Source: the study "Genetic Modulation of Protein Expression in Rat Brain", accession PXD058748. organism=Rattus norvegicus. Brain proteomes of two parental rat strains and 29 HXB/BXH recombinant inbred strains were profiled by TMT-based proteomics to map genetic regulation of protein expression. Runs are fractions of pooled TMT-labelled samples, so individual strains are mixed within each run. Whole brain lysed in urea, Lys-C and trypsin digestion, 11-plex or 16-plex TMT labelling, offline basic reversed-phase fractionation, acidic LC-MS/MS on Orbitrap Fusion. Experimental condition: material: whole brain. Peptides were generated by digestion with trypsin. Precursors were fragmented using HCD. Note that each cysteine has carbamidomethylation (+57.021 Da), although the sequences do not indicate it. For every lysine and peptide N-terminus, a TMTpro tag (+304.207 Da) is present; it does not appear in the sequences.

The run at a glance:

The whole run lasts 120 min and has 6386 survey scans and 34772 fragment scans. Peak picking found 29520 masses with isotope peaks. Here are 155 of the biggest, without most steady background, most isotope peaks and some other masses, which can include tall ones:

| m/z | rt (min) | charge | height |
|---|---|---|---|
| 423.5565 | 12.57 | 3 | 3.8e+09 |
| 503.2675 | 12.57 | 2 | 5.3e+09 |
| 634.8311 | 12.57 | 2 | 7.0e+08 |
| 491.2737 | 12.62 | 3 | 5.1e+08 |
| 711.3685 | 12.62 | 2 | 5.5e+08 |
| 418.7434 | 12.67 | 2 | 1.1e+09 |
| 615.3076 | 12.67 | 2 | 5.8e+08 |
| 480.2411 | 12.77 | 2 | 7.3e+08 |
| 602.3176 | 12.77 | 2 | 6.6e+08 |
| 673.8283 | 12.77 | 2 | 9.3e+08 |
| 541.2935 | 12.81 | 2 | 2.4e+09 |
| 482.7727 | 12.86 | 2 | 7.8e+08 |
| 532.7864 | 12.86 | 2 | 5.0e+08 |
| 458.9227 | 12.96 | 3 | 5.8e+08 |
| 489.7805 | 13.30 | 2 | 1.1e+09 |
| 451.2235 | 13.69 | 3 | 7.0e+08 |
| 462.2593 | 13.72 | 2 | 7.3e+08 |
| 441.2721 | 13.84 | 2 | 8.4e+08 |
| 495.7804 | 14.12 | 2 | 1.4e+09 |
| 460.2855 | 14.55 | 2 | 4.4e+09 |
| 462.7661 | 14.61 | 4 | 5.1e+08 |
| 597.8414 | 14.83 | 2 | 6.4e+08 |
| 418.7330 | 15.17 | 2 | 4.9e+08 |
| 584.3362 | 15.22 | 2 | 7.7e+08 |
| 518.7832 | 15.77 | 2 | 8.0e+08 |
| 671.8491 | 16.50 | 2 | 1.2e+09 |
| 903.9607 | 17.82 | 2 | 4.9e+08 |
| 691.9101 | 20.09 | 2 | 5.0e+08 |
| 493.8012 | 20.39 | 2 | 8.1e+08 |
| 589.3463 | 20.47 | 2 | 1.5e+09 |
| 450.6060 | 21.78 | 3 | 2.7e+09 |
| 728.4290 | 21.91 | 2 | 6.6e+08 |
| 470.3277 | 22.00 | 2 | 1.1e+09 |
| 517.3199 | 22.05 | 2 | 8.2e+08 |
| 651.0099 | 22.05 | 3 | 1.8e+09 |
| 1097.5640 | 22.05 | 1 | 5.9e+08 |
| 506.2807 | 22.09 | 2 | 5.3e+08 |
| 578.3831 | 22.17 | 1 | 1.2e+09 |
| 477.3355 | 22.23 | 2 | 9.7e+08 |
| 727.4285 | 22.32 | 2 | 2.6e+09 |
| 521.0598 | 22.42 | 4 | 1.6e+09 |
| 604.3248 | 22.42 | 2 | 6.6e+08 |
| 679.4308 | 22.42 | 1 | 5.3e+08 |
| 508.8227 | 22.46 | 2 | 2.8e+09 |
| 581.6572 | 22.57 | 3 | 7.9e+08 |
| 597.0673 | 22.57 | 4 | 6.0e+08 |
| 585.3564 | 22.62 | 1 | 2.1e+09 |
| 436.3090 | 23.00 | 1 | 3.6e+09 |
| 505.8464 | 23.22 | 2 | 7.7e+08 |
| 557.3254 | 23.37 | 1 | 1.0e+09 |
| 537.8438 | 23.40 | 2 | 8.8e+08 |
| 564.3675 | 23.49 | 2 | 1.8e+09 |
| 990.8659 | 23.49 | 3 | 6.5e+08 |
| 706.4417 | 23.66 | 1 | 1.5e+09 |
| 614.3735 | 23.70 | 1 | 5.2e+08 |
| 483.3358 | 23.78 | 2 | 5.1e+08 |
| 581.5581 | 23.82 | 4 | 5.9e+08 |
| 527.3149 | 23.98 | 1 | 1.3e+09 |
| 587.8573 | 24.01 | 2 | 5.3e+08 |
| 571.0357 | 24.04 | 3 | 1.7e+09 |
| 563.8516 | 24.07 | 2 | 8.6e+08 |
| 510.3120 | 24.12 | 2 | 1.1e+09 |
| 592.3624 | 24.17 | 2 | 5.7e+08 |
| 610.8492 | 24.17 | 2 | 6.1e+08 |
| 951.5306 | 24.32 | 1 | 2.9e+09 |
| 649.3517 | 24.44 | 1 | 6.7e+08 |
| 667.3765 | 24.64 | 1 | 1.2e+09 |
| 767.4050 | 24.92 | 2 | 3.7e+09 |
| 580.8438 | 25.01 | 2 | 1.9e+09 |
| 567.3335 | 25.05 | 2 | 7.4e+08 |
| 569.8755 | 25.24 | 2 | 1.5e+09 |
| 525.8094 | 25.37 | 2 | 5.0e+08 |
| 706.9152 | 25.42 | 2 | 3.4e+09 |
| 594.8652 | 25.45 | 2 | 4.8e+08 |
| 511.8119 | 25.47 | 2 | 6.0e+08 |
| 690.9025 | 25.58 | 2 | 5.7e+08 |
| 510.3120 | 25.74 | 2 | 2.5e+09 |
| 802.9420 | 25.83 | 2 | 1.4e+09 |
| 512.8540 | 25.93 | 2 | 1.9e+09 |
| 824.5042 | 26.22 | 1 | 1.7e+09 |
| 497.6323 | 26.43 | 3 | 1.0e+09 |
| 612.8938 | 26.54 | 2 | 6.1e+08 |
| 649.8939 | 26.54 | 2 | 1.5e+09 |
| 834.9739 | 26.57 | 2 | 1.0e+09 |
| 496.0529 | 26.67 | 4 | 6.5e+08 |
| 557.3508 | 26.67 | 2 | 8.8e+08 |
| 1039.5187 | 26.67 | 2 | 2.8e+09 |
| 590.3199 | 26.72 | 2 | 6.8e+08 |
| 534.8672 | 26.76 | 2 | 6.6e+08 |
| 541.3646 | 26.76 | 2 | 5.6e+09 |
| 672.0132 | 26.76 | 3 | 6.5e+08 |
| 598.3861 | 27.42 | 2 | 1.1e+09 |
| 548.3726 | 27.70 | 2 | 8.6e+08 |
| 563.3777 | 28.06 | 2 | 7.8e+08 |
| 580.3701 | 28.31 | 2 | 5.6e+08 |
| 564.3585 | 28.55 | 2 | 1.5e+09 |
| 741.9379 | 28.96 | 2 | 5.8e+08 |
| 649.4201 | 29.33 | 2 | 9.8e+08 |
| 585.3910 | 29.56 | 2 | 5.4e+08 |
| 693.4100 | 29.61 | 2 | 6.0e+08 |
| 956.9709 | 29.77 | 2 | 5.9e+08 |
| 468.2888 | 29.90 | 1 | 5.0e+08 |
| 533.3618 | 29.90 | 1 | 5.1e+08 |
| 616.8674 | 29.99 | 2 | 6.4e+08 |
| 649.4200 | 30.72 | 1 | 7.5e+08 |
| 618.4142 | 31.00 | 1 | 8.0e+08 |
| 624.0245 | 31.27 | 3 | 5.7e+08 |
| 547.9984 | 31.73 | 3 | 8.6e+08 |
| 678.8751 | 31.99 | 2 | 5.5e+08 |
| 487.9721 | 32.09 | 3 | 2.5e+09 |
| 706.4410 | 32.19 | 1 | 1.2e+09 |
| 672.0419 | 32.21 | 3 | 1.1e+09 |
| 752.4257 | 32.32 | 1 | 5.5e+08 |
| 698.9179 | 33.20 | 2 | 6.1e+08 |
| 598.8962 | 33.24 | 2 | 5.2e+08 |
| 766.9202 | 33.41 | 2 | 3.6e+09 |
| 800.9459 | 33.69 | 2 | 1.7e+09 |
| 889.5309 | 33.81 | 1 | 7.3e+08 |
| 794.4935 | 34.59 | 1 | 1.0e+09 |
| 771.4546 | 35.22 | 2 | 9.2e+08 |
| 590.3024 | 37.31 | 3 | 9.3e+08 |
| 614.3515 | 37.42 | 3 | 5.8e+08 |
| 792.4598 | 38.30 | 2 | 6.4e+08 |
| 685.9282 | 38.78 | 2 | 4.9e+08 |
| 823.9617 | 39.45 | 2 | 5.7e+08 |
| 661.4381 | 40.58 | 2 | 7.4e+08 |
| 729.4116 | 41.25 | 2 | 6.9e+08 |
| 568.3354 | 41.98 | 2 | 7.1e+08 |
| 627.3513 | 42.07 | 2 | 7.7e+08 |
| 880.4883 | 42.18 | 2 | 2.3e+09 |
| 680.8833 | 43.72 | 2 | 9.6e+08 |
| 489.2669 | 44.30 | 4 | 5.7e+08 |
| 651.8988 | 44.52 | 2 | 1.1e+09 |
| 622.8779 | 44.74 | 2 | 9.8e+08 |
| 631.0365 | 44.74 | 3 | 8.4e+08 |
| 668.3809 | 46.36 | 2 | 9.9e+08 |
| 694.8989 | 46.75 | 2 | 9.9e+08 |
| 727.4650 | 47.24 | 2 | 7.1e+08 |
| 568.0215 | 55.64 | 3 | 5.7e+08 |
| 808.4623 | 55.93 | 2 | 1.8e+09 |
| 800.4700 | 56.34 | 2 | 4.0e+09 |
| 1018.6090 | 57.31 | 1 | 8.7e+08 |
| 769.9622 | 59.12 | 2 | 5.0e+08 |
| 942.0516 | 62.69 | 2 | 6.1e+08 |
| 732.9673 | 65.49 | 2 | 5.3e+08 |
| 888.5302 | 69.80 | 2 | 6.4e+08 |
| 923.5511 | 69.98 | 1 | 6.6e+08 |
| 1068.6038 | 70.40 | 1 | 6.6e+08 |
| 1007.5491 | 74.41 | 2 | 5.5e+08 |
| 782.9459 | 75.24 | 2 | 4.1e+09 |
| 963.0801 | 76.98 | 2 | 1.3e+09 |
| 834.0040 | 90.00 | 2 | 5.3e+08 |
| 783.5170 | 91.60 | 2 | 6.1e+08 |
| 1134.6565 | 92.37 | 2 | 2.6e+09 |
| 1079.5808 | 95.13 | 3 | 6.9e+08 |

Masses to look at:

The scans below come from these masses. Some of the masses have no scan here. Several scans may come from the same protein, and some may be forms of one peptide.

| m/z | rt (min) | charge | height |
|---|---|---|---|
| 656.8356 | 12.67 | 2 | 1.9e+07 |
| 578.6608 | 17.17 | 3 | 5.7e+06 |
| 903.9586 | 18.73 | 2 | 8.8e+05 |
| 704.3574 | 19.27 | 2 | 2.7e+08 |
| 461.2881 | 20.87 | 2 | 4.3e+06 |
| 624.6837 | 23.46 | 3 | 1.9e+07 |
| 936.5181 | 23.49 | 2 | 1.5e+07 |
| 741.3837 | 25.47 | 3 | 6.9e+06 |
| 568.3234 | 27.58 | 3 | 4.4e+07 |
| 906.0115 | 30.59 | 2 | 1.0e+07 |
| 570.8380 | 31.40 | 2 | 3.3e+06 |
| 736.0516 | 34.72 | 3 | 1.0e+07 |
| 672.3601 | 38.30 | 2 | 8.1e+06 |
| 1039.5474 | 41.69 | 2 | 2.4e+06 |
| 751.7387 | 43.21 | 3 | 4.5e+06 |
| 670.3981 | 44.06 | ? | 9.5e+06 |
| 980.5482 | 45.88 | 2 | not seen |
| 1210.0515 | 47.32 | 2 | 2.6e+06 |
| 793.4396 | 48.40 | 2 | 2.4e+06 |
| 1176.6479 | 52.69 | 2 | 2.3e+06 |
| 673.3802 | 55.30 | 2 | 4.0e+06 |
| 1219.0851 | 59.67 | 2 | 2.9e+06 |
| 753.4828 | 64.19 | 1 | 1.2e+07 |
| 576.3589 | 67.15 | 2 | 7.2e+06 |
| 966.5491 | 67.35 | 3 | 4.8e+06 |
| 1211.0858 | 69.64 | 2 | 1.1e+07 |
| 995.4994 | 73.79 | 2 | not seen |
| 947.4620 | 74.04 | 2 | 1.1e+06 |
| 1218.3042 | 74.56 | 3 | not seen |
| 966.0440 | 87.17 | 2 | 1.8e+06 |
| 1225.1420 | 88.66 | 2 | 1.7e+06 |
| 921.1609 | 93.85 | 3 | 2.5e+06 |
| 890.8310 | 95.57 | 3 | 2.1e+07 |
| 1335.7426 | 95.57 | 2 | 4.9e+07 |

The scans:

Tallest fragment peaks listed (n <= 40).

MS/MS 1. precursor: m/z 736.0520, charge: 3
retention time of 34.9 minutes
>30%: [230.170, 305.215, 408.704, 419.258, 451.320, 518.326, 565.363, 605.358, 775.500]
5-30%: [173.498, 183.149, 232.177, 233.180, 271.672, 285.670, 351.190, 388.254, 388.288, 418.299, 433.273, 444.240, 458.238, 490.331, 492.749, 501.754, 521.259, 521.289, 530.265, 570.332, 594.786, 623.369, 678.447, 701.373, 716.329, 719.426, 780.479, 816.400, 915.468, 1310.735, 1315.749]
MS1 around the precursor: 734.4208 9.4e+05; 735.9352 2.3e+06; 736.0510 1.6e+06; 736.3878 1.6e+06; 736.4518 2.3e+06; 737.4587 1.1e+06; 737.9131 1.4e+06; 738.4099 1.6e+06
Explained peaks: 285.67 b2^2 | 305.22 tag ion | 351.19 b3^2 | 388.25 y4^2 | 408.70 b4^2 | 433.27 b1 | 451.32 y1 | 458.24 b5^2 | 492.75 b6-H2O^2 | 501.75 b6^2 | 521.26 b7-H2O^2 | 530.27 b7^2 | 565.36 y2 | 570.33 b2 | 594.79 b8^2 | 678.45 y3 | 701.37 b3 | 716.33 b10^2 | 775.50 y4 | 816.40 b4 | 915.47 b5
Top candidate: QHMDVSGEENPLNK (99%)

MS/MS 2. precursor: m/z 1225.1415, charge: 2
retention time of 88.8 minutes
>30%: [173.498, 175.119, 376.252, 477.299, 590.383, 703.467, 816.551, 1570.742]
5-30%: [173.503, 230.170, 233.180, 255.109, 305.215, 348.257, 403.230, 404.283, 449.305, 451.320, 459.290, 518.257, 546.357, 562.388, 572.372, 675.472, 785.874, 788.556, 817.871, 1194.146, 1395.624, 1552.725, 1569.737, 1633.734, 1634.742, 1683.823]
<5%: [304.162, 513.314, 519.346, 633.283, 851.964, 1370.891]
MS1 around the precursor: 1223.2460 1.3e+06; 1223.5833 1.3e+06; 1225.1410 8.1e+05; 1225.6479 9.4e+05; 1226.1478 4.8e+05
Explained peaks: 175.12 y1 | 305.22 tag ion | 348.26 a1 | 376.25 b1 | 403.23 y3 | 449.31 a2 | 459.29 b2-H2O | 477.30 b2 | 518.26 y4 | 562.39 a3 | 572.37 b3-H2O | 590.38 b3 | 633.28 y5 | 675.47 a4 | 703.47 b4 | 788.56 a5 | 816.55 b5 | 1569.74 y15-CH4SO | 1570.74 y15-CH4SO+i | 1633.73 y15 | 1634.74 y15+i
Top candidate: ATLLLPPTLM(+15.99)AASSEDDIDR (90%)

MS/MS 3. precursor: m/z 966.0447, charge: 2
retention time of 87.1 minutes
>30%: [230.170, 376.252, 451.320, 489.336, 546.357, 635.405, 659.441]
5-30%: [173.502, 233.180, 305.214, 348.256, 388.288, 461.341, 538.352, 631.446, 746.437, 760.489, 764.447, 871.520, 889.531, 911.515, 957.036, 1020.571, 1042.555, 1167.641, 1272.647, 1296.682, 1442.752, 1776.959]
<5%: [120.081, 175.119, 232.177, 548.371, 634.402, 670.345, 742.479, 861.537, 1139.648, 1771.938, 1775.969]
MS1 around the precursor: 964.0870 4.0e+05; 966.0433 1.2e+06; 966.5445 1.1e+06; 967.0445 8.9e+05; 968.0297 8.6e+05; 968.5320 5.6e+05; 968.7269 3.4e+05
Explained peaks: 120.08 F immonium | 305.21 tag ion | 348.26 a1 | 376.25 b1 | 451.32 y1 | 461.34 a2 | 489.34 b2 | 538.35 y2 | 546.36 b3 | 631.45 a4 | 635.41 y3 | 659.44 b4 | 742.48 b5-H2O | 746.44 y4-H2O | 760.49 b5 | 764.45 y4 | 861.54 a6 | 871.52 b6-H2O | 889.53 b6 | 911.52 y5 | 957.04 precursor-H2O^2 | 1020.57 b7 | 1042.56 y6 | 1139.65 a8 | 1167.64 b8 | 1272.65 y8 | 1296.68 b9 | 1442.75 y10
Top candidate: ALGITEMFEPSK (99%)

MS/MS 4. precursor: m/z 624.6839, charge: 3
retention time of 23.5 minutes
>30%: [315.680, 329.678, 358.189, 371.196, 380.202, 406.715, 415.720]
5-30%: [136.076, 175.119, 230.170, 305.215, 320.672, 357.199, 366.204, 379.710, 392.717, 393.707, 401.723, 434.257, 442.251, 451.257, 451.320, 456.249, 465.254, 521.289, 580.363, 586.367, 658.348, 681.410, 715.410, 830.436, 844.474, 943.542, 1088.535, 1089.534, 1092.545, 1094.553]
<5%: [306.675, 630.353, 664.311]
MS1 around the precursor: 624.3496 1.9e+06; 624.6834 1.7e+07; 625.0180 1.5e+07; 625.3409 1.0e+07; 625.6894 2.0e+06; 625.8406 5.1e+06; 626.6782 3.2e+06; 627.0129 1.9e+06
Explained peaks: 136.08 Y immonium | 305.22 tag ion | 320.67 b3-H2O^2 | 329.68 b3^2 | 371.20 b4-H2O^2 | 380.20 b4^2 | 406.72 b5-H2O^2 | 415.72 b5^2 | 434.26 b1 | 451.26 y9^3 | 451.32 y1 | 456.25 b6-H2O^2 | 465.25 b6^2 | 521.29 b2 | 580.36 y2 | 630.35 a3 | 658.35 b3 | 681.41 y3 | 830.44 b5 | 844.47 y4 | 943.54 y5
Top candidate: ESHTAVVYTEK (99%)

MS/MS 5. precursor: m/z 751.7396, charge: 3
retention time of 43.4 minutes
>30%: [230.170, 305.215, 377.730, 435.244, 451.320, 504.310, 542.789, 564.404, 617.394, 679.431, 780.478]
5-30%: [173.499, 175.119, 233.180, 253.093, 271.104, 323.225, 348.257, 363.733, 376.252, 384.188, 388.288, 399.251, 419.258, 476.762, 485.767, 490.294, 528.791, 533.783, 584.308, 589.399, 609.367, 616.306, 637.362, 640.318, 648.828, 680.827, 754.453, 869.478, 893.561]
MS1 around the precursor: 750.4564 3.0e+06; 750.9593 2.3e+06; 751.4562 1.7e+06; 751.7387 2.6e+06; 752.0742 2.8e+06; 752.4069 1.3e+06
Explained peaks: 253.09 int HD | 305.22 tag ion | 348.26 a1 | 376.25 b1 | 377.73 b4^2 | 435.24 b5^2 | 451.32 y1 | 476.76 b6-H2O^2 | 485.77 b6^2 | 504.31 b2 | 533.78 b7-H2O^2 | 542.79 b7^2 | 564.40 y2 | 589.40 a3 | 616.31 b8^2 | 617.39 b3 | 679.43 y3 | 680.83 b9^2 | 754.45 b4 | 780.48 y4 | 869.48 b5 | 893.56 y5
Top candidate: AQLHDTNM(+15.99)ELTDLK (99%)

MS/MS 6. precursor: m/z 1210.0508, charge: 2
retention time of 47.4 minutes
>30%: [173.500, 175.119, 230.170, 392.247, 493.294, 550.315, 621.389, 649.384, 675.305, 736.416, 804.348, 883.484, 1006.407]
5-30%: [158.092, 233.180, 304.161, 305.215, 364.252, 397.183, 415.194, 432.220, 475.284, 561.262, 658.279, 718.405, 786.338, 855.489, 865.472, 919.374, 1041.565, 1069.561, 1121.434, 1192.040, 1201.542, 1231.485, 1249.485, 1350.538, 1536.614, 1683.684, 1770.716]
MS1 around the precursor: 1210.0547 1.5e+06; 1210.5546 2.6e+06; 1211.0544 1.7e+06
Explained peaks: 158.09 y1-NH3 | 175.12 y1 | 304.16 y2 | 305.22 tag ion | 364.25 a1 | 392.25 b1 | 415.19 y3-NH3 | 432.22 y3 | 475.28 b2-H2O | 493.29 b2 | 550.32 b3 | 561.26 y4 | 621.39 a4 | 649.38 b4 | 658.28 y5-NH3 | 675.31 y5 | 718.41 b5-H2O | 736.42 b5 | 786.34 y6-H2O | 804.35 y6 | 855.49 a6 | 865.47 b6-H2O | 883.48 b6 | 919.37 y7 | 1006.41 y8 | 1041.57 a7 | 1069.56 b7 | 1121.43 y9 | 1201.54 precursor-NH3^2 | 1231.49 y10-H2O | 1249.49 y10 | 1350.54 y11 | 1536.61 y12 | 1683.68 y13 | 1770.72 y14
Top candidate: STGVSFWTQDSDENEQER (99%)

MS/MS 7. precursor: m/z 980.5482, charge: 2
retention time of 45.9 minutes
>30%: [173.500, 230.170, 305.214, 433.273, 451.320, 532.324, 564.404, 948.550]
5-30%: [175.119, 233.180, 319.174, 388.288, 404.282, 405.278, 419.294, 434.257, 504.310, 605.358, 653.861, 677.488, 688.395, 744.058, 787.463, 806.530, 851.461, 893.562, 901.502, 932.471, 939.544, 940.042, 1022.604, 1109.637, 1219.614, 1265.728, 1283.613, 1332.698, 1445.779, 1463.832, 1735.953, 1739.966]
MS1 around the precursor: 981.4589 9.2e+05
Explained peaks: 305.21 tag ion | 405.28 a1 | 433.27 b1 | 451.32 y1 | 504.31 b2 | 564.40 y2 | 605.36 b3 | 677.49 y3 | 688.40 b4-CH4SO | 787.46 b5-CH4SO | 806.53 y4 | 851.46 b5 | 893.56 y5 | 948.55 precursor-CH4SO^2 | 1022.60 y6 | 1109.64 y7 | 1219.61 b9-CH4SO | 1283.61 b9 | 1332.70 b10-CH4SO | 1445.78 b11-CH4SO | 1463.83 y11-CH4SO
Top candidate: QATM(+15.99)VSESEILK (99%)

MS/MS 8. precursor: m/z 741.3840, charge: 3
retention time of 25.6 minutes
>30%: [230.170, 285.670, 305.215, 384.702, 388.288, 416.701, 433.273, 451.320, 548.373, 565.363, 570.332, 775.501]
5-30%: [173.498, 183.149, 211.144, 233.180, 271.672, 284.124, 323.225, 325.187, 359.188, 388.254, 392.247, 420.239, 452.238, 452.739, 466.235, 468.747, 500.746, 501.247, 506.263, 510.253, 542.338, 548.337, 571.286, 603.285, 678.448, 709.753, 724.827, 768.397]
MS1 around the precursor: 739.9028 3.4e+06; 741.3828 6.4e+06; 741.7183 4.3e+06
Compared with scan 1, this peptide measures about 16.00 Da heavier. Recurring here: that scan's b1, b2, b2^2, y1, y2, y3, y4 and y4^2. Moved by the same mass, divided by the ion's charge: that scan's b3^2 to 359.19, b4^2 to 416.70, b5^2 to 466.24.
Explained peaks: 183.15 int PL-CO | 211.14 int PL | 285.67 b2^2 | 305.22 tag ion | 325.19 int NPL | 359.19 b3^2 | 388.25 y4^2 | 416.70 b4^2 | 433.27 b1 | 451.32 y1 | 466.24 b5^2 | 500.75 b6-H2O^2 | 542.34 a2 | 548.34 y2-NH3 | 565.36 y2 | 570.33 b2 | 678.45 y3 | 768.40 b4-CH4SO | 775.50 y4
Top candidate: QHM(+15.99)DVSGEENPLNK (99%)

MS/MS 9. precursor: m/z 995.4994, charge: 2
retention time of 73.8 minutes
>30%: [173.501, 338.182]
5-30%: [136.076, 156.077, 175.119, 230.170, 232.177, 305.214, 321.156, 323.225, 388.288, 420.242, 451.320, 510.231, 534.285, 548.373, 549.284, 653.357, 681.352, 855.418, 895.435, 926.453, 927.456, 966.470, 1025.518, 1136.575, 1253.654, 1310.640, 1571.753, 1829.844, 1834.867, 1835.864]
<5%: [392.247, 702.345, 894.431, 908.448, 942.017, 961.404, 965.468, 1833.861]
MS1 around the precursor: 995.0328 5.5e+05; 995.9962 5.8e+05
Explained peaks: 136.08 Y immonium | 175.12 y1 | 305.21 tag ion | 321.16 y2-NH3 | 338.18 y2 | 392.25 a1 | 420.24 b1 | 510.23 y4 | 534.29 b2 | 653.36 a3 | 681.35 b3 | 855.42 b5 | 894.43 y8 | 908.45 b6-H2O | 926.45 b6 | 927.46 b6+i | 965.47 y9 | 1025.52 b7
Top candidate: DNFSSAVAGVVEGDYR (95%)

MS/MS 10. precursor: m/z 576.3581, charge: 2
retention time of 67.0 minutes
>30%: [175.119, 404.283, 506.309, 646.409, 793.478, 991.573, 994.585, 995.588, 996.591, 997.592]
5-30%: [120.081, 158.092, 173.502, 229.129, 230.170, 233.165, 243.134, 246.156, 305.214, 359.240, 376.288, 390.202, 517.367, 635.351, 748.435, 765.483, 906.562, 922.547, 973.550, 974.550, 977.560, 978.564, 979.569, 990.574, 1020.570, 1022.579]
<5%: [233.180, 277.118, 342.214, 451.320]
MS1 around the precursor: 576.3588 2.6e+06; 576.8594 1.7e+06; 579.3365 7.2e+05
Explained peaks: 120.08 F immonium | 158.09 y1-NH3 | 175.12 y1 | 229.13 y2-NH3 | 246.16 y2 | 305.21 tag ion | 342.21 y3-NH3 | 359.24 y3 | 376.29 a1 | 390.20 int LFE | 404.28 b1 | 517.37 b2 | 635.35 y5 | 748.44 y6 | 765.48 a4 | 793.48 b4 | 906.56 b5
Top candidate: VLFELAR (55%); or VLEFLAR (25%)
The order of two neighbouring residues is in doubt.

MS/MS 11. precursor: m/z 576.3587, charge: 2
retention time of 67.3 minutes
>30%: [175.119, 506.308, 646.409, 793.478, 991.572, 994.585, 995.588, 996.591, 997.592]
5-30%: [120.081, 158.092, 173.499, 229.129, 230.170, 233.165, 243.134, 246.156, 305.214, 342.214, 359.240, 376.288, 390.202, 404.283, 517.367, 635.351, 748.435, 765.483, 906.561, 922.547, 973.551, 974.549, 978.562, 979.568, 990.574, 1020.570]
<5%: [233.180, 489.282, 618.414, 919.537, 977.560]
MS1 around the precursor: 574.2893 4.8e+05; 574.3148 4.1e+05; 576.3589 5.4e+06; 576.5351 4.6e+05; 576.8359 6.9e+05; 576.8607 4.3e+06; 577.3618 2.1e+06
Explained peaks: 120.08 F immonium | 158.09 y1-NH3 | 175.12 y1 | 229.13 y2-NH3 | 243.13 int LE | 246.16 y2 | 305.21 tag ion | 342.21 y3-NH3 | 359.24 y3 | 376.29 a1 | 390.20 int LEF | 404.28 b1 | 489.28 y4-NH3 | 506.31 y4 | 517.37 b2 | 618.41 a3 | 635.35 y5 | 646.41 b3 | 748.44 y6 | 765.48 a4 | 793.48 b4 | 906.56 b5
Top candidate: VLEFLAR (45%); or VLFELAR (30%)
The order of two neighbouring residues is in doubt.

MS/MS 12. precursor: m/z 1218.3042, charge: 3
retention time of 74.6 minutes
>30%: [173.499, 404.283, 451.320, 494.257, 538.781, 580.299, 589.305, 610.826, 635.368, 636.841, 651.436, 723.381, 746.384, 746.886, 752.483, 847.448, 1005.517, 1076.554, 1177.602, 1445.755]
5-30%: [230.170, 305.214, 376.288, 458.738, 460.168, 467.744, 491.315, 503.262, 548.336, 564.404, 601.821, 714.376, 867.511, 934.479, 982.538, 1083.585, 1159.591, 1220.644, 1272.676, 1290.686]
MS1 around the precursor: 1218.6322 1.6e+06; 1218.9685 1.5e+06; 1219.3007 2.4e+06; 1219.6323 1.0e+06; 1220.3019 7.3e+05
Explained peaks: 305.21 tag ion | 376.29 a1 | 404.28 b1 | 451.32 y1 | 460.17 int NSEE | 491.32 b2 | 548.34 b3 | 564.40 y2 | 601.82 y8-H2O^2 | 610.83 y8^2 | 635.37 b4 | 651.44 y3 | 714.38 y10-H2O^2 | 723.38 y10^2 | 752.48 y4 | 847.45 b6 | 867.51 y5 | 934.48 b7 | 982.54 y6 | 1005.52 b8 | 1076.55 b9 | 1083.59 y7 | 1159.59 b10-H2O | 1177.60 b10 | 1220.64 y8 | 1272.68 b11-H2O | 1290.69 b11 | 1445.76 y10
Top candidate: VSGSPDSAATLNSEEFVLVPQHTDDTSIK (99%)

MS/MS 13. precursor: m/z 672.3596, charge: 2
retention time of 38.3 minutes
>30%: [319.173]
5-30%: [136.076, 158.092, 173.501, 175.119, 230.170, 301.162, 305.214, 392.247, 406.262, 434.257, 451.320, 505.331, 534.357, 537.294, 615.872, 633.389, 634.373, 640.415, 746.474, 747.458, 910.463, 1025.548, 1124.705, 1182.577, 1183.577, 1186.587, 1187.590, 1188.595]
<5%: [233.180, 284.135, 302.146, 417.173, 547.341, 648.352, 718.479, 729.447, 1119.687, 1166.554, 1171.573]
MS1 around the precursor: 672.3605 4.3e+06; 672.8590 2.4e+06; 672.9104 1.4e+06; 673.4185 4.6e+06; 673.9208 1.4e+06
Explained peaks: 136.08 Y immonium | 158.09 y1-NH3 | 175.12 y1 | 301.16 y3-H2O | 302.15 y3-NH3 | 305.21 tag ion | 319.17 y3 | 406.26 a1 | 417.17 y4-NH3 | 434.26 b1 | 547.34 b2 | 634.37 b3 | 729.45 b4-H2O | 747.46 b4 | 910.46 y8 | 1025.55 b6
Top candidate: ELSLYDGSR (99%)

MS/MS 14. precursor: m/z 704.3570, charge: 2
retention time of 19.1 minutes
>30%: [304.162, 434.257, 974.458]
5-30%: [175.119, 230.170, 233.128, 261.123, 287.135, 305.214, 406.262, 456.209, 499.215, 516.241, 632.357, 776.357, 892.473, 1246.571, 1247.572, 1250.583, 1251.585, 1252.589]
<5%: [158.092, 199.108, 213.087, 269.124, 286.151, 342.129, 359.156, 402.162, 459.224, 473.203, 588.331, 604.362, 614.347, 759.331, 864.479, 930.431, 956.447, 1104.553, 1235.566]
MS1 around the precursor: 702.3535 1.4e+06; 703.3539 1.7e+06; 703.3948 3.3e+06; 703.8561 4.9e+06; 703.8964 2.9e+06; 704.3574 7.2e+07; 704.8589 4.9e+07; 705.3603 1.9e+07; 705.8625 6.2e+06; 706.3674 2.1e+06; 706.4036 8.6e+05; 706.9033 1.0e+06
Explained peaks: 158.09 y1-NH3 | 175.12 y1 | 199.11 int PT | 213.09 int PD | 233.13 int PY-CO | 261.12 int PY | 286.15 y2-H2O | 287.14 y2-NH3 | 304.16 y2 | 305.21 tag ion | 342.13 int PDE | 402.16 y3-NH3 | 406.26 a1 | 434.26 b1 | 459.22 int PTPY | 473.20 int PYPD | 499.22 y4-NH3 | 516.24 y4 | 604.36 a3 | 614.35 b3-H2O | 632.36 b3 | 759.33 y6-NH3 | 776.36 y6 | 864.48 a5 | 892.47 b5 | 956.45 y8-H2O | 974.46 y8 | 1104.55 b7
Top candidate: EPTPYPDER (99%)

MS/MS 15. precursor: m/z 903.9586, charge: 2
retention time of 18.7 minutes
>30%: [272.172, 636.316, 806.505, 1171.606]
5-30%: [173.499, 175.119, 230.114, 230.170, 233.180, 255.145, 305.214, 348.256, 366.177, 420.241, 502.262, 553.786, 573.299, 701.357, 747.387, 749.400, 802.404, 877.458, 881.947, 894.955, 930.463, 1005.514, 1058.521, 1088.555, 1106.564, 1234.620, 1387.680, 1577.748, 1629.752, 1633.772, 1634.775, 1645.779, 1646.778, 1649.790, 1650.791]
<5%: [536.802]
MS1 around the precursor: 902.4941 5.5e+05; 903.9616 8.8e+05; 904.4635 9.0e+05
Explained peaks: 175.12 y1 | 230.11 int QT | 255.15 y2-NH3 | 272.17 y2 | 305.21 tag ion | 420.24 b1 | 502.26 y4 | 573.30 y5 | 636.32 b3 | 701.36 y6 | 749.40 b4 | 802.40 y7 | 877.46 b5 | 894.96 precursor-H2O^2 | 930.46 y8 | 1005.51 b6 | 1058.52 y9 | 1088.56 b7-H2O | 1106.56 b7 | 1171.61 y10 | 1234.62 b8 | 1387.68 y12
Top candidate: DTDLQQTQATEPR (99%)

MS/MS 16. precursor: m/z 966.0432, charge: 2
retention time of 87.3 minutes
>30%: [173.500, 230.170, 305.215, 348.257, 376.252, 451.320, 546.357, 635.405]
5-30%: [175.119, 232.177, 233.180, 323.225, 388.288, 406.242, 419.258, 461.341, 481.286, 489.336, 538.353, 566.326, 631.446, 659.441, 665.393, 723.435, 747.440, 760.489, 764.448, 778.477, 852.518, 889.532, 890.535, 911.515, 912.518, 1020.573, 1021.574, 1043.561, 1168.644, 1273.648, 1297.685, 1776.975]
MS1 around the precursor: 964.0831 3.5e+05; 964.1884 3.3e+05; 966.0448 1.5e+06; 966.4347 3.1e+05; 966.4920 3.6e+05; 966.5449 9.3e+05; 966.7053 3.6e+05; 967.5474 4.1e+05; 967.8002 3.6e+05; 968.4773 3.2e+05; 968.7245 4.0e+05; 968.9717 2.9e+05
Same precursor as scan 3 and at about the same time. The peaks in common include scan 3's b5, b6, b7, y1, y2, y3, y4 and y5.
Explained peaks: 305.22 tag ion | 348.26 a1 | 376.25 b1 | 451.32 y1 | 461.34 a2 | 489.34 b2 | 538.35 y2 | 546.36 b3 | 631.45 a4 | 635.41 y3 | 659.44 b4 | 760.49 b5 | 764.45 y4 | 889.53 b6 | 890.54 b6+i | 911.52 y5 | 1020.57 b7
Top candidate: ALGITEMFEPSK (99%)

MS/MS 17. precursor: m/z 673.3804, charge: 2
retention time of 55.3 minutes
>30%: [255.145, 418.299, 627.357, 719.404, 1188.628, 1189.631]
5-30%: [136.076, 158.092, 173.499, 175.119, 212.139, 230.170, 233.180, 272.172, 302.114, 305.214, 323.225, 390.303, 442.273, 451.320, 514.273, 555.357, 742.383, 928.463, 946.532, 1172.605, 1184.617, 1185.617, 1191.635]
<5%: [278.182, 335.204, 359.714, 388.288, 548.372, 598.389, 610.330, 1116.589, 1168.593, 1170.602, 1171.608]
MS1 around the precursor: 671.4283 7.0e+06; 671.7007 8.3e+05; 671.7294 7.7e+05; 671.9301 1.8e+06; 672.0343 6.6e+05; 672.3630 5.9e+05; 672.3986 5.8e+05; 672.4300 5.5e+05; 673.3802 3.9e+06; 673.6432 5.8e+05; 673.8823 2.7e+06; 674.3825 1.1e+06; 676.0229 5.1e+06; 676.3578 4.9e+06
Explained peaks: 158.09 y1-NH3 | 175.12 y1 | 255.15 y2-NH3 | 272.17 y2 | 302.11 int WD | 305.21 tag ion | 390.30 a1 | 418.30 b1 | 514.27 y5 | 610.33 y6-NH3 | 627.36 y6 | 719.40 b3 | 742.38 y7 | 928.46 y8 | 946.53 b6
Top candidate: IWDIGGQPR (50%); or LWDIGGQPR (50%)
I/L variants: identical fragment masses.

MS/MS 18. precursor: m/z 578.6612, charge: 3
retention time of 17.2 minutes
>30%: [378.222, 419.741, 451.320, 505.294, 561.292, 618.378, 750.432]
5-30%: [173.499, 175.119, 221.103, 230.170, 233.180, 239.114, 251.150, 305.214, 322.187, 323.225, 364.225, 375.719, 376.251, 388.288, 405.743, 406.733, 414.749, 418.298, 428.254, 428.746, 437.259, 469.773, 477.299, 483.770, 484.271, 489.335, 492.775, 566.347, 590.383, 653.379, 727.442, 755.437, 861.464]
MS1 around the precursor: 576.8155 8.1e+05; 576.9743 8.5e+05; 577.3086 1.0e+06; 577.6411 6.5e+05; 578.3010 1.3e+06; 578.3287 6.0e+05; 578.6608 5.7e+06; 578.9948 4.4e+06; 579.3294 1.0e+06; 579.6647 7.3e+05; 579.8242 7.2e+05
Explained peaks: 221.10 int HT-H2O | 239.11 int HT | 251.15 int IH | 305.21 tag ion | 375.72 y4^2 | 376.25 b1 | 378.22 b4^2 | 419.74 b5-H2O^2 | 428.75 b5^2 | 451.32 y1 | 477.30 a2 | 483.77 b6-H2O^2 | 492.78 b6^2 | 505.29 b2 | 566.35 y2 | 590.38 a3 | 618.38 b3 | 653.38 y3 | 727.44 a4 | 750.43 y4 | 755.44 b4 | 861.46 y5-NH3
Top candidate: AEIHTQPSDK (99%)

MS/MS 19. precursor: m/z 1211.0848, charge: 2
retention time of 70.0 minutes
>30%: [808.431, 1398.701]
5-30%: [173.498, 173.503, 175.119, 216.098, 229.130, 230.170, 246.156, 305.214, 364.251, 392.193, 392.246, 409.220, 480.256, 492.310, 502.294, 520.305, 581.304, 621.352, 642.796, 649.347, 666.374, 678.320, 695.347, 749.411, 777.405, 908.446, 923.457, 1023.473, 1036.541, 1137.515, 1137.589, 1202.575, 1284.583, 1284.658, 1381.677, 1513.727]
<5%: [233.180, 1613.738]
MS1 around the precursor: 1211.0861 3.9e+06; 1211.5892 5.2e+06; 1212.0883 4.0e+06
Explained peaks: 175.12 y1 | 216.10 int NT | 229.13 y2-NH3 | 246.16 y2 | 305.21 tag ion | 364.25 a1 | 392.19 y3-NH3 | 392.25 b1 | 409.22 y3 | 480.26 y4 | 492.31 a2 | 502.29 b2-H2O | 520.31 b2 | 581.30 y5 | 621.35 a3 | 649.35 b3 | 678.32 y6-NH3 | 695.35 y6 | 749.41 a4 | 777.41 b4 | 808.43 y7 | 908.45 b5 | 923.46 y8 | 1023.47 b6 | 1036.54 y9 | 1137.52 b7 | 1137.59 y10 | 1202.58 precursor-NH3^2 | 1284.58 b8 | 1284.66 y11 | 1381.68 y12-NH3 | 1398.70 y12 | 1513.73 y13 | 1613.74 b11
Top candidate: SQEQMDNFTLDINTAYAR (99%)

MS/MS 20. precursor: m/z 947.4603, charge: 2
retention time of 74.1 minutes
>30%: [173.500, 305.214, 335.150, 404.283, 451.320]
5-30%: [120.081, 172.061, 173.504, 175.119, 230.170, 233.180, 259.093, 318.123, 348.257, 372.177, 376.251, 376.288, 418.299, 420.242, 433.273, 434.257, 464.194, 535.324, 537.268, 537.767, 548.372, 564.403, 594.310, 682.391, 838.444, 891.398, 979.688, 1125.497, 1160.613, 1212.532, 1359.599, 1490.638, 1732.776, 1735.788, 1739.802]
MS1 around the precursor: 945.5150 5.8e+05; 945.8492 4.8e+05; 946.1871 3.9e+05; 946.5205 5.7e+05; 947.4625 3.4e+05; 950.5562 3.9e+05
Explained peaks: 120.08 F immonium | 175.12 y1 | 305.21 tag ion | 318.12 y2-NH3 | 335.15 y2 | 372.18 int IEE | 376.29 a1 | 404.28 b1 | 464.19 y3 | 535.32 b2 | 682.39 b3 | 838.44 b5-H2O | 891.40 y7 | 1125.50 y9 | 1212.53 y10 | 1359.60 y11 | 1490.64 y12
Top candidate: VMFSSFGQIEECR (99%)

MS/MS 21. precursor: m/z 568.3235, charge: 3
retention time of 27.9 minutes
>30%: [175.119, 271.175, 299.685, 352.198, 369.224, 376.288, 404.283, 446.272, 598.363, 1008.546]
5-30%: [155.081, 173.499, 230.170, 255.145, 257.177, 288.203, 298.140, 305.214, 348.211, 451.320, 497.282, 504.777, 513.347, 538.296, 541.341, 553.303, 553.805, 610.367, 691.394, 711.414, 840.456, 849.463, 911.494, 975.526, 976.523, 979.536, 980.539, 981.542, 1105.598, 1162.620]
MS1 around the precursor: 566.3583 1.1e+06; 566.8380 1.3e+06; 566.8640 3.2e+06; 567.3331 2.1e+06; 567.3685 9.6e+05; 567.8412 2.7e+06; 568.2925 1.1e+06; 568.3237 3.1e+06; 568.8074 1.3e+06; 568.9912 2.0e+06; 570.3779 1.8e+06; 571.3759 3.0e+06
Explained peaks: 155.08 int GP | 175.12 y1 | 255.15 y2-NH3 | 271.18 b2^2 | 298.14 int PAE | 299.69 b3^2 | 305.21 tag ion | 348.21 b4^2 | 352.20 y3-NH3 | 369.22 y3 | 376.29 a1 | 404.28 b1 | 497.28 y4 | 504.78 y9^2 | 513.35 a2 | 538.30 b8-H2O^2 | 541.34 b2 | 553.30 y10^2 | 553.81 y10^2+i | 598.36 b3 | 610.37 y5 | 711.41 y6 | 840.46 y7 | 911.49 y8 | 1008.55 y9 | 1105.60 y10 | 1162.62 y11
Top candidate: VHGPPAETLQPPR (99%)

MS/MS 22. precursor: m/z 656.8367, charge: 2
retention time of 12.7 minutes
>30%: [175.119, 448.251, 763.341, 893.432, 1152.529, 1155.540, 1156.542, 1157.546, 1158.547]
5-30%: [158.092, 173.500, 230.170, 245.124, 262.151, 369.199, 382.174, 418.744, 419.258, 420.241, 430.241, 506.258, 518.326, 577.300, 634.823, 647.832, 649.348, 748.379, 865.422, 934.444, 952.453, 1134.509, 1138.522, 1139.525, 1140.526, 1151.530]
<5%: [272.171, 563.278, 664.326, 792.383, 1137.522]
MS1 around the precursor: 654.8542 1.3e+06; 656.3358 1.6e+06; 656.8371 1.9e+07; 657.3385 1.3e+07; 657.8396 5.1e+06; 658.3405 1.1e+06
Explained peaks: 158.09 y1-NH3 | 175.12 y1 | 245.12 y2-NH3 | 262.15 y2 | 420.24 b1 | 430.24 y4-H2O | 448.25 y4 | 563.28 y5 | 647.83 precursor-H2O^2 | 649.35 b3 | 664.33 y6 | 792.38 y7 | 865.42 b5 | 893.43 y8 | 934.44 b6-H2O | 952.45 b6
Top candidate: DTQTDSVSR (99%)

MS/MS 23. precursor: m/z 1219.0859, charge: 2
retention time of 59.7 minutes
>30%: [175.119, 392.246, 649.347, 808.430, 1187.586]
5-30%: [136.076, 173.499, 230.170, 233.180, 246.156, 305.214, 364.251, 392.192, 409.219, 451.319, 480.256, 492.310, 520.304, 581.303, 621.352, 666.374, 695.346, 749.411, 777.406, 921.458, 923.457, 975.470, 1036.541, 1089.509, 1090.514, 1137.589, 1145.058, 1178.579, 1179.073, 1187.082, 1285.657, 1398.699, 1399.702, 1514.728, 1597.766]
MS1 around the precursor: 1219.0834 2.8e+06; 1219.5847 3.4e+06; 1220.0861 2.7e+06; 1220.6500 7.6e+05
Compared with scan 19, the neutral mass is about 16.00 Da heavier. Shared peaks include that scan's y4, y5, y6, y7, y8, y9, y10 and y12.
Explained peaks: 136.08 Y immonium | 175.12 y1 | 246.16 y2 | 305.21 tag ion | 364.25 a1 | 392.19 y3-NH3 | 392.25 b1 | 409.22 y3 | 480.26 y4 | 492.31 a2 | 520.30 b2 | 581.30 y5 | 621.35 a3 | 649.35 b3 | 695.35 y6 | 749.41 a4 | 777.41 b4 | 808.43 y7 | 923.46 y8 | 975.47 b6-CH4SO | 1036.54 y9 | 1089.51 b7-CH4SO | 1090.51 b7-CH4SO+i | 1137.59 y10 | 1187.08 precursor-CH4SO^2 | 1398.70 y12
Top candidate: SQEQM(+15.99)DNFTLDINTAYAR (99%)

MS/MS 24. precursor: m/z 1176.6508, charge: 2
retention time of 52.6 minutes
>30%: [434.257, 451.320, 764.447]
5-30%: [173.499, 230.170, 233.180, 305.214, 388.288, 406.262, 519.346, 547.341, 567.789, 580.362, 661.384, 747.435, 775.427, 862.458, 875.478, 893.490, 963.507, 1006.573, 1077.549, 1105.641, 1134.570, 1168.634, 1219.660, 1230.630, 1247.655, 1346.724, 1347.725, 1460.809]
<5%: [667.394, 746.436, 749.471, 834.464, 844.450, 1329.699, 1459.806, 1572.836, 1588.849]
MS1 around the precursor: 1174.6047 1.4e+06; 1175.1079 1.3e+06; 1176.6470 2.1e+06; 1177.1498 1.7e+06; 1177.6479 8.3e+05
Explained peaks: 305.21 tag ion | 406.26 a1 | 434.26 b1 | 451.32 y1 | 519.35 a2 | 547.34 b2 | 580.36 y2 | 661.38 b3 | 667.39 y3 | 746.44 y4-H2O | 747.44 a4 | 764.45 y4 | 775.43 b4 | 834.46 a5 | 844.45 b5-H2O | 862.46 b5 | 875.48 y5-H2O | 893.49 y5 | 963.51 b6 | 1006.57 y6 | 1077.55 b7 | 1105.64 y7 | 1134.57 b8 | 1219.66 a9 | 1230.63 b9-NH3 | 1247.66 b9 | 1329.70 b10-NH3 | 1346.72 b10 | 1347.73 b10+i | 1459.81 b11 | 1460.81 b11+i | 1588.85 b12
Top candidate: ELNNSTNGIVIEPSEK (99%)

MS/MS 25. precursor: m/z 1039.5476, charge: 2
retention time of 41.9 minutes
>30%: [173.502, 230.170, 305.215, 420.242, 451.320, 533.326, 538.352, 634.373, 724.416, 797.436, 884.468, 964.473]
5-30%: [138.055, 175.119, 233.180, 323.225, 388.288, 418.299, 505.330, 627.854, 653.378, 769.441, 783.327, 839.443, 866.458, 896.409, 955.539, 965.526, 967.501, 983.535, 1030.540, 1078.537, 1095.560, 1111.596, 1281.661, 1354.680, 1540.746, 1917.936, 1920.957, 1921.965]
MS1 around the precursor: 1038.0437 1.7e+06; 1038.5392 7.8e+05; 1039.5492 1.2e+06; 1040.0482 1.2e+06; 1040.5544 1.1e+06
Explained peaks: 305.22 tag ion | 420.24 b1 | 451.32 y1 | 505.33 a2 | 533.33 b2 | 538.35 y2 | 634.37 b3 | 653.38 y3 | 724.42 y4 | 769.44 a4 | 797.44 b4 | 839.44 y5 | 866.46 b5-H2O | 884.47 b5 | 955.54 a6 | 965.53 b6-H2O | 967.50 y6 | 983.54 b6 | 1030.54 precursor-H2O^2 | 1078.54 y7-NH3 | 1095.56 y7 | 1111.60 b7 | 1281.66 y9 | 1354.68 b9 | 1540.75 b11
Top candidate: DLTYSVQQDADSK (99%)

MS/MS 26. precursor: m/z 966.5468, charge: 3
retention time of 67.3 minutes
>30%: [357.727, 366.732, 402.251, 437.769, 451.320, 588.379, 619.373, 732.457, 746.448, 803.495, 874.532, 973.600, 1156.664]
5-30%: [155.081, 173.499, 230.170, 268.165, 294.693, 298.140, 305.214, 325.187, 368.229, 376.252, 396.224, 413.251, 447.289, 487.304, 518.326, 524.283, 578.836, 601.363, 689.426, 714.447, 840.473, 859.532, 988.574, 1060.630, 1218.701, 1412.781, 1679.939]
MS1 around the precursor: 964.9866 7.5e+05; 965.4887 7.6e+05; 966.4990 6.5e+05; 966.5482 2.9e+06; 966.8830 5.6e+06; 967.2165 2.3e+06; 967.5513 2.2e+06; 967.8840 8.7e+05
Explained peaks: 155.08 int PG | 268.17 int PGL | 294.69 y2^2 | 298.14 int PAE | 305.21 tag ion | 325.19 int PGLG | 376.25 b1 | 396.22 int PGLGA | 447.29 b2 | 451.32 y1 | 518.33 b3 | 524.28 int PGLGAQ | 578.84 y8^2 | 588.38 y2 | 601.36 b4-H2O | 619.37 b4 | 689.43 y3 | 714.45 b5-H2O | 732.46 b5 | 746.45 y4 | 803.50 b6 | 840.47 y14^2 | 859.53 y5 | 874.53 b7 | 973.60 b8 | 988.57 y6 | 1060.63 b9 | 1156.66 y8 | 1218.70 b11 | 1412.78 y11 | 1679.94 y14
Top candidate: AAATLAAVSGTPGLGAQPAELGTHK (99%)

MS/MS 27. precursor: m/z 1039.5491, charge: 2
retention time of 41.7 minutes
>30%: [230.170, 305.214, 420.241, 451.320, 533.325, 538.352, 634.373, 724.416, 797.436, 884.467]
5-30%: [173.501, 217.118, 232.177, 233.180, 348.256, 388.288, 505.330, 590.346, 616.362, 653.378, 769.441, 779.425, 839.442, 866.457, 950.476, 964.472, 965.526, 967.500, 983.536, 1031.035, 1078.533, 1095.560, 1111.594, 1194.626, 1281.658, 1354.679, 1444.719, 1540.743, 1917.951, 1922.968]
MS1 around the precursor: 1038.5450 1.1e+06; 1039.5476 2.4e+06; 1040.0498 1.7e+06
The same precursor as scan 25 and at about the same time. Recurring here: that scan's y1, y2, y3, y4, y5, y6, y7 and y9.
Explained peaks: 305.21 tag ion | 420.24 b1 | 451.32 y1 | 505.33 a2 | 533.33 b2 | 538.35 y2 | 616.36 b3-H2O | 634.37 b3 | 653.38 y3 | 724.42 y4 | 769.44 a4 | 779.43 b4-H2O | 797.44 b4 | 839.44 y5 | 866.46 b5-H2O | 884.47 b5 | 950.48 y6-NH3 | 965.53 b6-H2O | 967.50 y6 | 983.54 b6 | 1031.04 precursor-NH3^2 | 1078.53 y7-NH3 | 1095.56 y7 | 1111.59 b7 | 1194.63 y8 | 1281.66 y9 | 1354.68 b9 | 1444.72 y10 | 1540.74 b11
Top candidate: DLTYSVQQDADSK (99%)

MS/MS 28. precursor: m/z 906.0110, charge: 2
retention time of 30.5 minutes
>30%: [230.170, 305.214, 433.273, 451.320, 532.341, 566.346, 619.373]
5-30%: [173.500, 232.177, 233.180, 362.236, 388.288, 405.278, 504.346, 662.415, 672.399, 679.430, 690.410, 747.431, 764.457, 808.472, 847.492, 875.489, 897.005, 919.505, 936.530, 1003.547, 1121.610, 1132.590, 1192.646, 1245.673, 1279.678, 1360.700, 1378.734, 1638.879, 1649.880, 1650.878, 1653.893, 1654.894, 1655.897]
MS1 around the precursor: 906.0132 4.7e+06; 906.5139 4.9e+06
Explained peaks: 305.21 tag ion | 362.24 b1 | 405.28 a2 | 433.27 b2 | 451.32 y1 | 504.35 a3 | 532.34 b3 | 566.35 y2 | 619.37 b4 | 662.42 a5 | 672.40 b5-H2O | 679.43 y3 | 690.41 b5 | 747.43 b6 | 808.47 y4 | 847.49 a7 | 875.49 b7 | 897.01 precursor-H2O^2 | 919.51 y5-NH3 | 936.53 y5 | 1003.55 b8 | 1121.61 y7 | 1132.59 b9 | 1192.65 y8 | 1245.67 b10 | 1279.68 y9 | 1360.70 b11
Top candidate: GAVSAGQQELDK (99%)

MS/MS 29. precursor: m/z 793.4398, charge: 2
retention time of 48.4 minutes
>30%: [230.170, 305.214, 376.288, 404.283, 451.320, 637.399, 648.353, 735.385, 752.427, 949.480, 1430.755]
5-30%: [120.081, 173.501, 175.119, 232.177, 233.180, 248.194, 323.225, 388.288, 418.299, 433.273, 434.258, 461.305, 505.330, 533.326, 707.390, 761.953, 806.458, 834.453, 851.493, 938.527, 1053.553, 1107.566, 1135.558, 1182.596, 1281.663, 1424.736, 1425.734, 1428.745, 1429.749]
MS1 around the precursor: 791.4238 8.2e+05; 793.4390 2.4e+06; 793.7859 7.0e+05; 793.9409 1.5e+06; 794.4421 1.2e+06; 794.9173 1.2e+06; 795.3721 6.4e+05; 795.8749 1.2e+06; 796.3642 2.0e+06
Explained peaks: 305.21 tag ion | 376.29 a1 | 404.28 b1 | 451.32 y1 | 505.33 a2 | 533.33 b2 | 637.40 y2 | 648.35 b3 | 707.39 a4 | 735.39 b4 | 752.43 y3 | 806.46 a5 | 834.45 b5 | 851.49 y4 | 938.53 y5 | 949.48 b6 | 1053.55 y6 | 1107.57 a7 | 1135.56 b7 | 1182.60 y7
Top candidate: VEDSVDWK (99%)

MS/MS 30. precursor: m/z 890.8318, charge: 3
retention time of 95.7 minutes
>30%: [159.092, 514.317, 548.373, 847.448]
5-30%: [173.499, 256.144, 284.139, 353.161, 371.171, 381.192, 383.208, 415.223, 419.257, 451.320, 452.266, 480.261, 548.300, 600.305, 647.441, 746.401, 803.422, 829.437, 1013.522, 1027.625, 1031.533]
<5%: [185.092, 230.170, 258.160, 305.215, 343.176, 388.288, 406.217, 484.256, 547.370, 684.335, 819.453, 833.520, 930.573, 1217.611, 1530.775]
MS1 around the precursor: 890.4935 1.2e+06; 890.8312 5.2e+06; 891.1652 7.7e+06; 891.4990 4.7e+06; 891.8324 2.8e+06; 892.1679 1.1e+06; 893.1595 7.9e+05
Explained peaks: 159.09 W immonium | 185.09 int PS | 256.14 int PW-CO | 284.14 int PW | 305.22 tag ion | 353.16 int PSW-H2O | 371.17 int PSW | 381.19 int PPW | 383.21 int PWV | 419.26 b1 | 451.32 y1 | 480.26 int PPWV | 484.26 int PSWL | 514.32 y6^2 | 548.30 b2 | 548.37 y2 | 647.44 y3 | 684.34 int PSWLAE | 746.40 b4 | 819.45 a5 | 829.44 b5-H2O | 833.52 y4 | 847.45 b5 | 930.57 y5 | 1013.52 b7-H2O | 1027.63 y6 | 1031.53 b7 | 1217.61 b8 | 1530.78 b11
Top candidate: NEPTTPSWLAEIPPWVPK (99%)

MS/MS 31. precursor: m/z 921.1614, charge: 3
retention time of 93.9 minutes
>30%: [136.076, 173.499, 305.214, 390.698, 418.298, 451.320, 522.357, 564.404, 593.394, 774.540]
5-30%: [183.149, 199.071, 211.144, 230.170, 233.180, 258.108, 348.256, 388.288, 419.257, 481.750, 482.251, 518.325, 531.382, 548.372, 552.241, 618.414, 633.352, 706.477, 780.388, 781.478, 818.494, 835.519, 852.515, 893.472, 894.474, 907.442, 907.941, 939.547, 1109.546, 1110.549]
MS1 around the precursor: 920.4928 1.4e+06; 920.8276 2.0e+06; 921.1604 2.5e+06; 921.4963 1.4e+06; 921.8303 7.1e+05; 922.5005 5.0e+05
Explained peaks: 136.08 Y immonium | 305.21 tag ion | 418.30 b1 | 451.32 y1 | 522.36 y2 | 531.38 b2 | 593.39 y3 | 618.41 b3 | 706.48 y4 | 781.48 b4 | 818.49 y5-NH3 | 835.52 y5 | 852.52 b5 | 907.44 b13^2 | 907.94 b13^2+i | 939.55 b6
Top candidate: LLSYASYCIEHGDLELAAK (99%)
Apparently also in the isolation window: NVDM(+15.99)LSELVQEYDEPILK/3 at m/z 920.49, with 518.33 b2 | 564.40 y2 | 633.35 b3 | 774.54 y4 | 780.39 b4 | 893.47 b5 | 1109.55 b7

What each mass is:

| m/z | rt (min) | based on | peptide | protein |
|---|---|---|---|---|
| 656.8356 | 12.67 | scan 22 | DTQTDSVSR | Ppp1r12a |
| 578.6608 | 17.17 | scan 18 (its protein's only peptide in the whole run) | AEIHTQPSDK | Itga6 (rests on one peptide) |
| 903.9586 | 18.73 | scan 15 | DTDLQQTQATEPR | Map1a |
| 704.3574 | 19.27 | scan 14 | EPTPYPDER | Map1a |
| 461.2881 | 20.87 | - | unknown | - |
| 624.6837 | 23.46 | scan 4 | ESHTAVVYTEK | Hcfc1 |
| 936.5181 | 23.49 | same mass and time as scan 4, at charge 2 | ESHTAVVYTEK | Hcfc1 |
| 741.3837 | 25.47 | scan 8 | QHM(+15.99)DVSGEENPLNK | Rnpep |
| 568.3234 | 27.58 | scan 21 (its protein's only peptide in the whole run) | VHGPPAETLQPPR | Bcan (rests on one peptide) |
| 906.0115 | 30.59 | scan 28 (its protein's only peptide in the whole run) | GAVSAGQQELDK | Metap2 (rests on one peptide) |
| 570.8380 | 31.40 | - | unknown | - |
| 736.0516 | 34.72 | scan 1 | QHMDVSGEENPLNK | Rnpep |
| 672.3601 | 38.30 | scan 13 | ELSLYDGSR | Vwa8 |
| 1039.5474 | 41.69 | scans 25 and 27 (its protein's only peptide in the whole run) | DLTYSVQQDADSK | Akap6 (rests on one peptide) |
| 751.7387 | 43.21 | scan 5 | AQLHDTNM(+15.99)ELTDLK | Ppp1r12a |
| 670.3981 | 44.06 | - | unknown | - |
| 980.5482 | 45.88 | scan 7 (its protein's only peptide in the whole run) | QATM(+15.99)VSESEILK | Fam120b (rests on one peptide) |
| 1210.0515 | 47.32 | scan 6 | STGVSFWTQDSDENEQER | Ppp1r12a |
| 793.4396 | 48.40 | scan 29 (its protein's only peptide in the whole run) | VEDSVDWK | Crlf1 (rests on one peptide) |
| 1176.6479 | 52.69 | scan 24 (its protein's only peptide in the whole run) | ELNNSTNGIVIEPSEK | Kctd2 (rests on one peptide) |
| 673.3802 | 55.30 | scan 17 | IWDIGGQPR (I or L uncertain) | Arl8b |
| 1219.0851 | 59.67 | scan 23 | SQEQM(+15.99)DNFTLDINTAYAR | Immt |
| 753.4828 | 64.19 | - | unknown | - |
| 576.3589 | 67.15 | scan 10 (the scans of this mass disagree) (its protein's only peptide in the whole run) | VLFELAR (uncertain) | Katnal2, if the peptide is right (rests on one peptide) |
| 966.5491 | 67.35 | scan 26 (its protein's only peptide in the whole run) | AAATLAAVSGTPGLGAQPAELGTHK | Irf2bp2 (rests on one peptide) |
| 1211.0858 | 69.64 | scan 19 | SQEQMDNFTLDINTAYAR | Immt |
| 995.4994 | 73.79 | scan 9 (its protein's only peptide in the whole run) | DNFSSAVAGVVEGDYR | Bbs2 (rests on one peptide) |
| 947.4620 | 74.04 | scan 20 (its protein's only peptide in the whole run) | VMFSSFGQIEECR | Celf1 (rests on one peptide) |
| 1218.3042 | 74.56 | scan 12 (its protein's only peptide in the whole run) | VSGSPDSAATLNSEEFVLVPQHTDDTSIK | Rabgap1l (rests on one peptide) |
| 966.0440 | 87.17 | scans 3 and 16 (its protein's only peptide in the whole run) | ALGITEMFEPSK | Serpine2 (rests on one peptide) |
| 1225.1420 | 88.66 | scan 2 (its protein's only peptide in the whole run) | ATLLLPPTLM(+15.99)AASSEDDIDR | Phactr1 (rests on one peptide) |
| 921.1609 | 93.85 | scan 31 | LLSYASYCIEHGDLELAAK | Immt |
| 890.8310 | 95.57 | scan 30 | NEPTTPSWLAEIPPWVPK | Map1a |
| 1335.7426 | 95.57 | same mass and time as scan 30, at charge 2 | NEPTTPSWLAEIPPWVPK | Map1a |

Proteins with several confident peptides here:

- Scans 5, 6 and 22: 3 peptides of Protein phosphatase 1 regulatory subunit 12A (Ppp1r12a, Q10728). These scans cover residues 854-871, 883-891 and 950-963 of its 1032 residues.
- Scans 14, 15 and 30: 3 peptides of Microtubule-associated protein 1A (Map1a, P34926). These scans cover residues 1426-1438, 1797-1814 and 1921-1929 of its 2774 residues.
- Scans 19, 23 and 31: 2 peptides of MICOS complex subunit MIC60 (Immt, A0A8I6A9C1). These scans cover residues 529-546 and 691-709 of its 793 residues.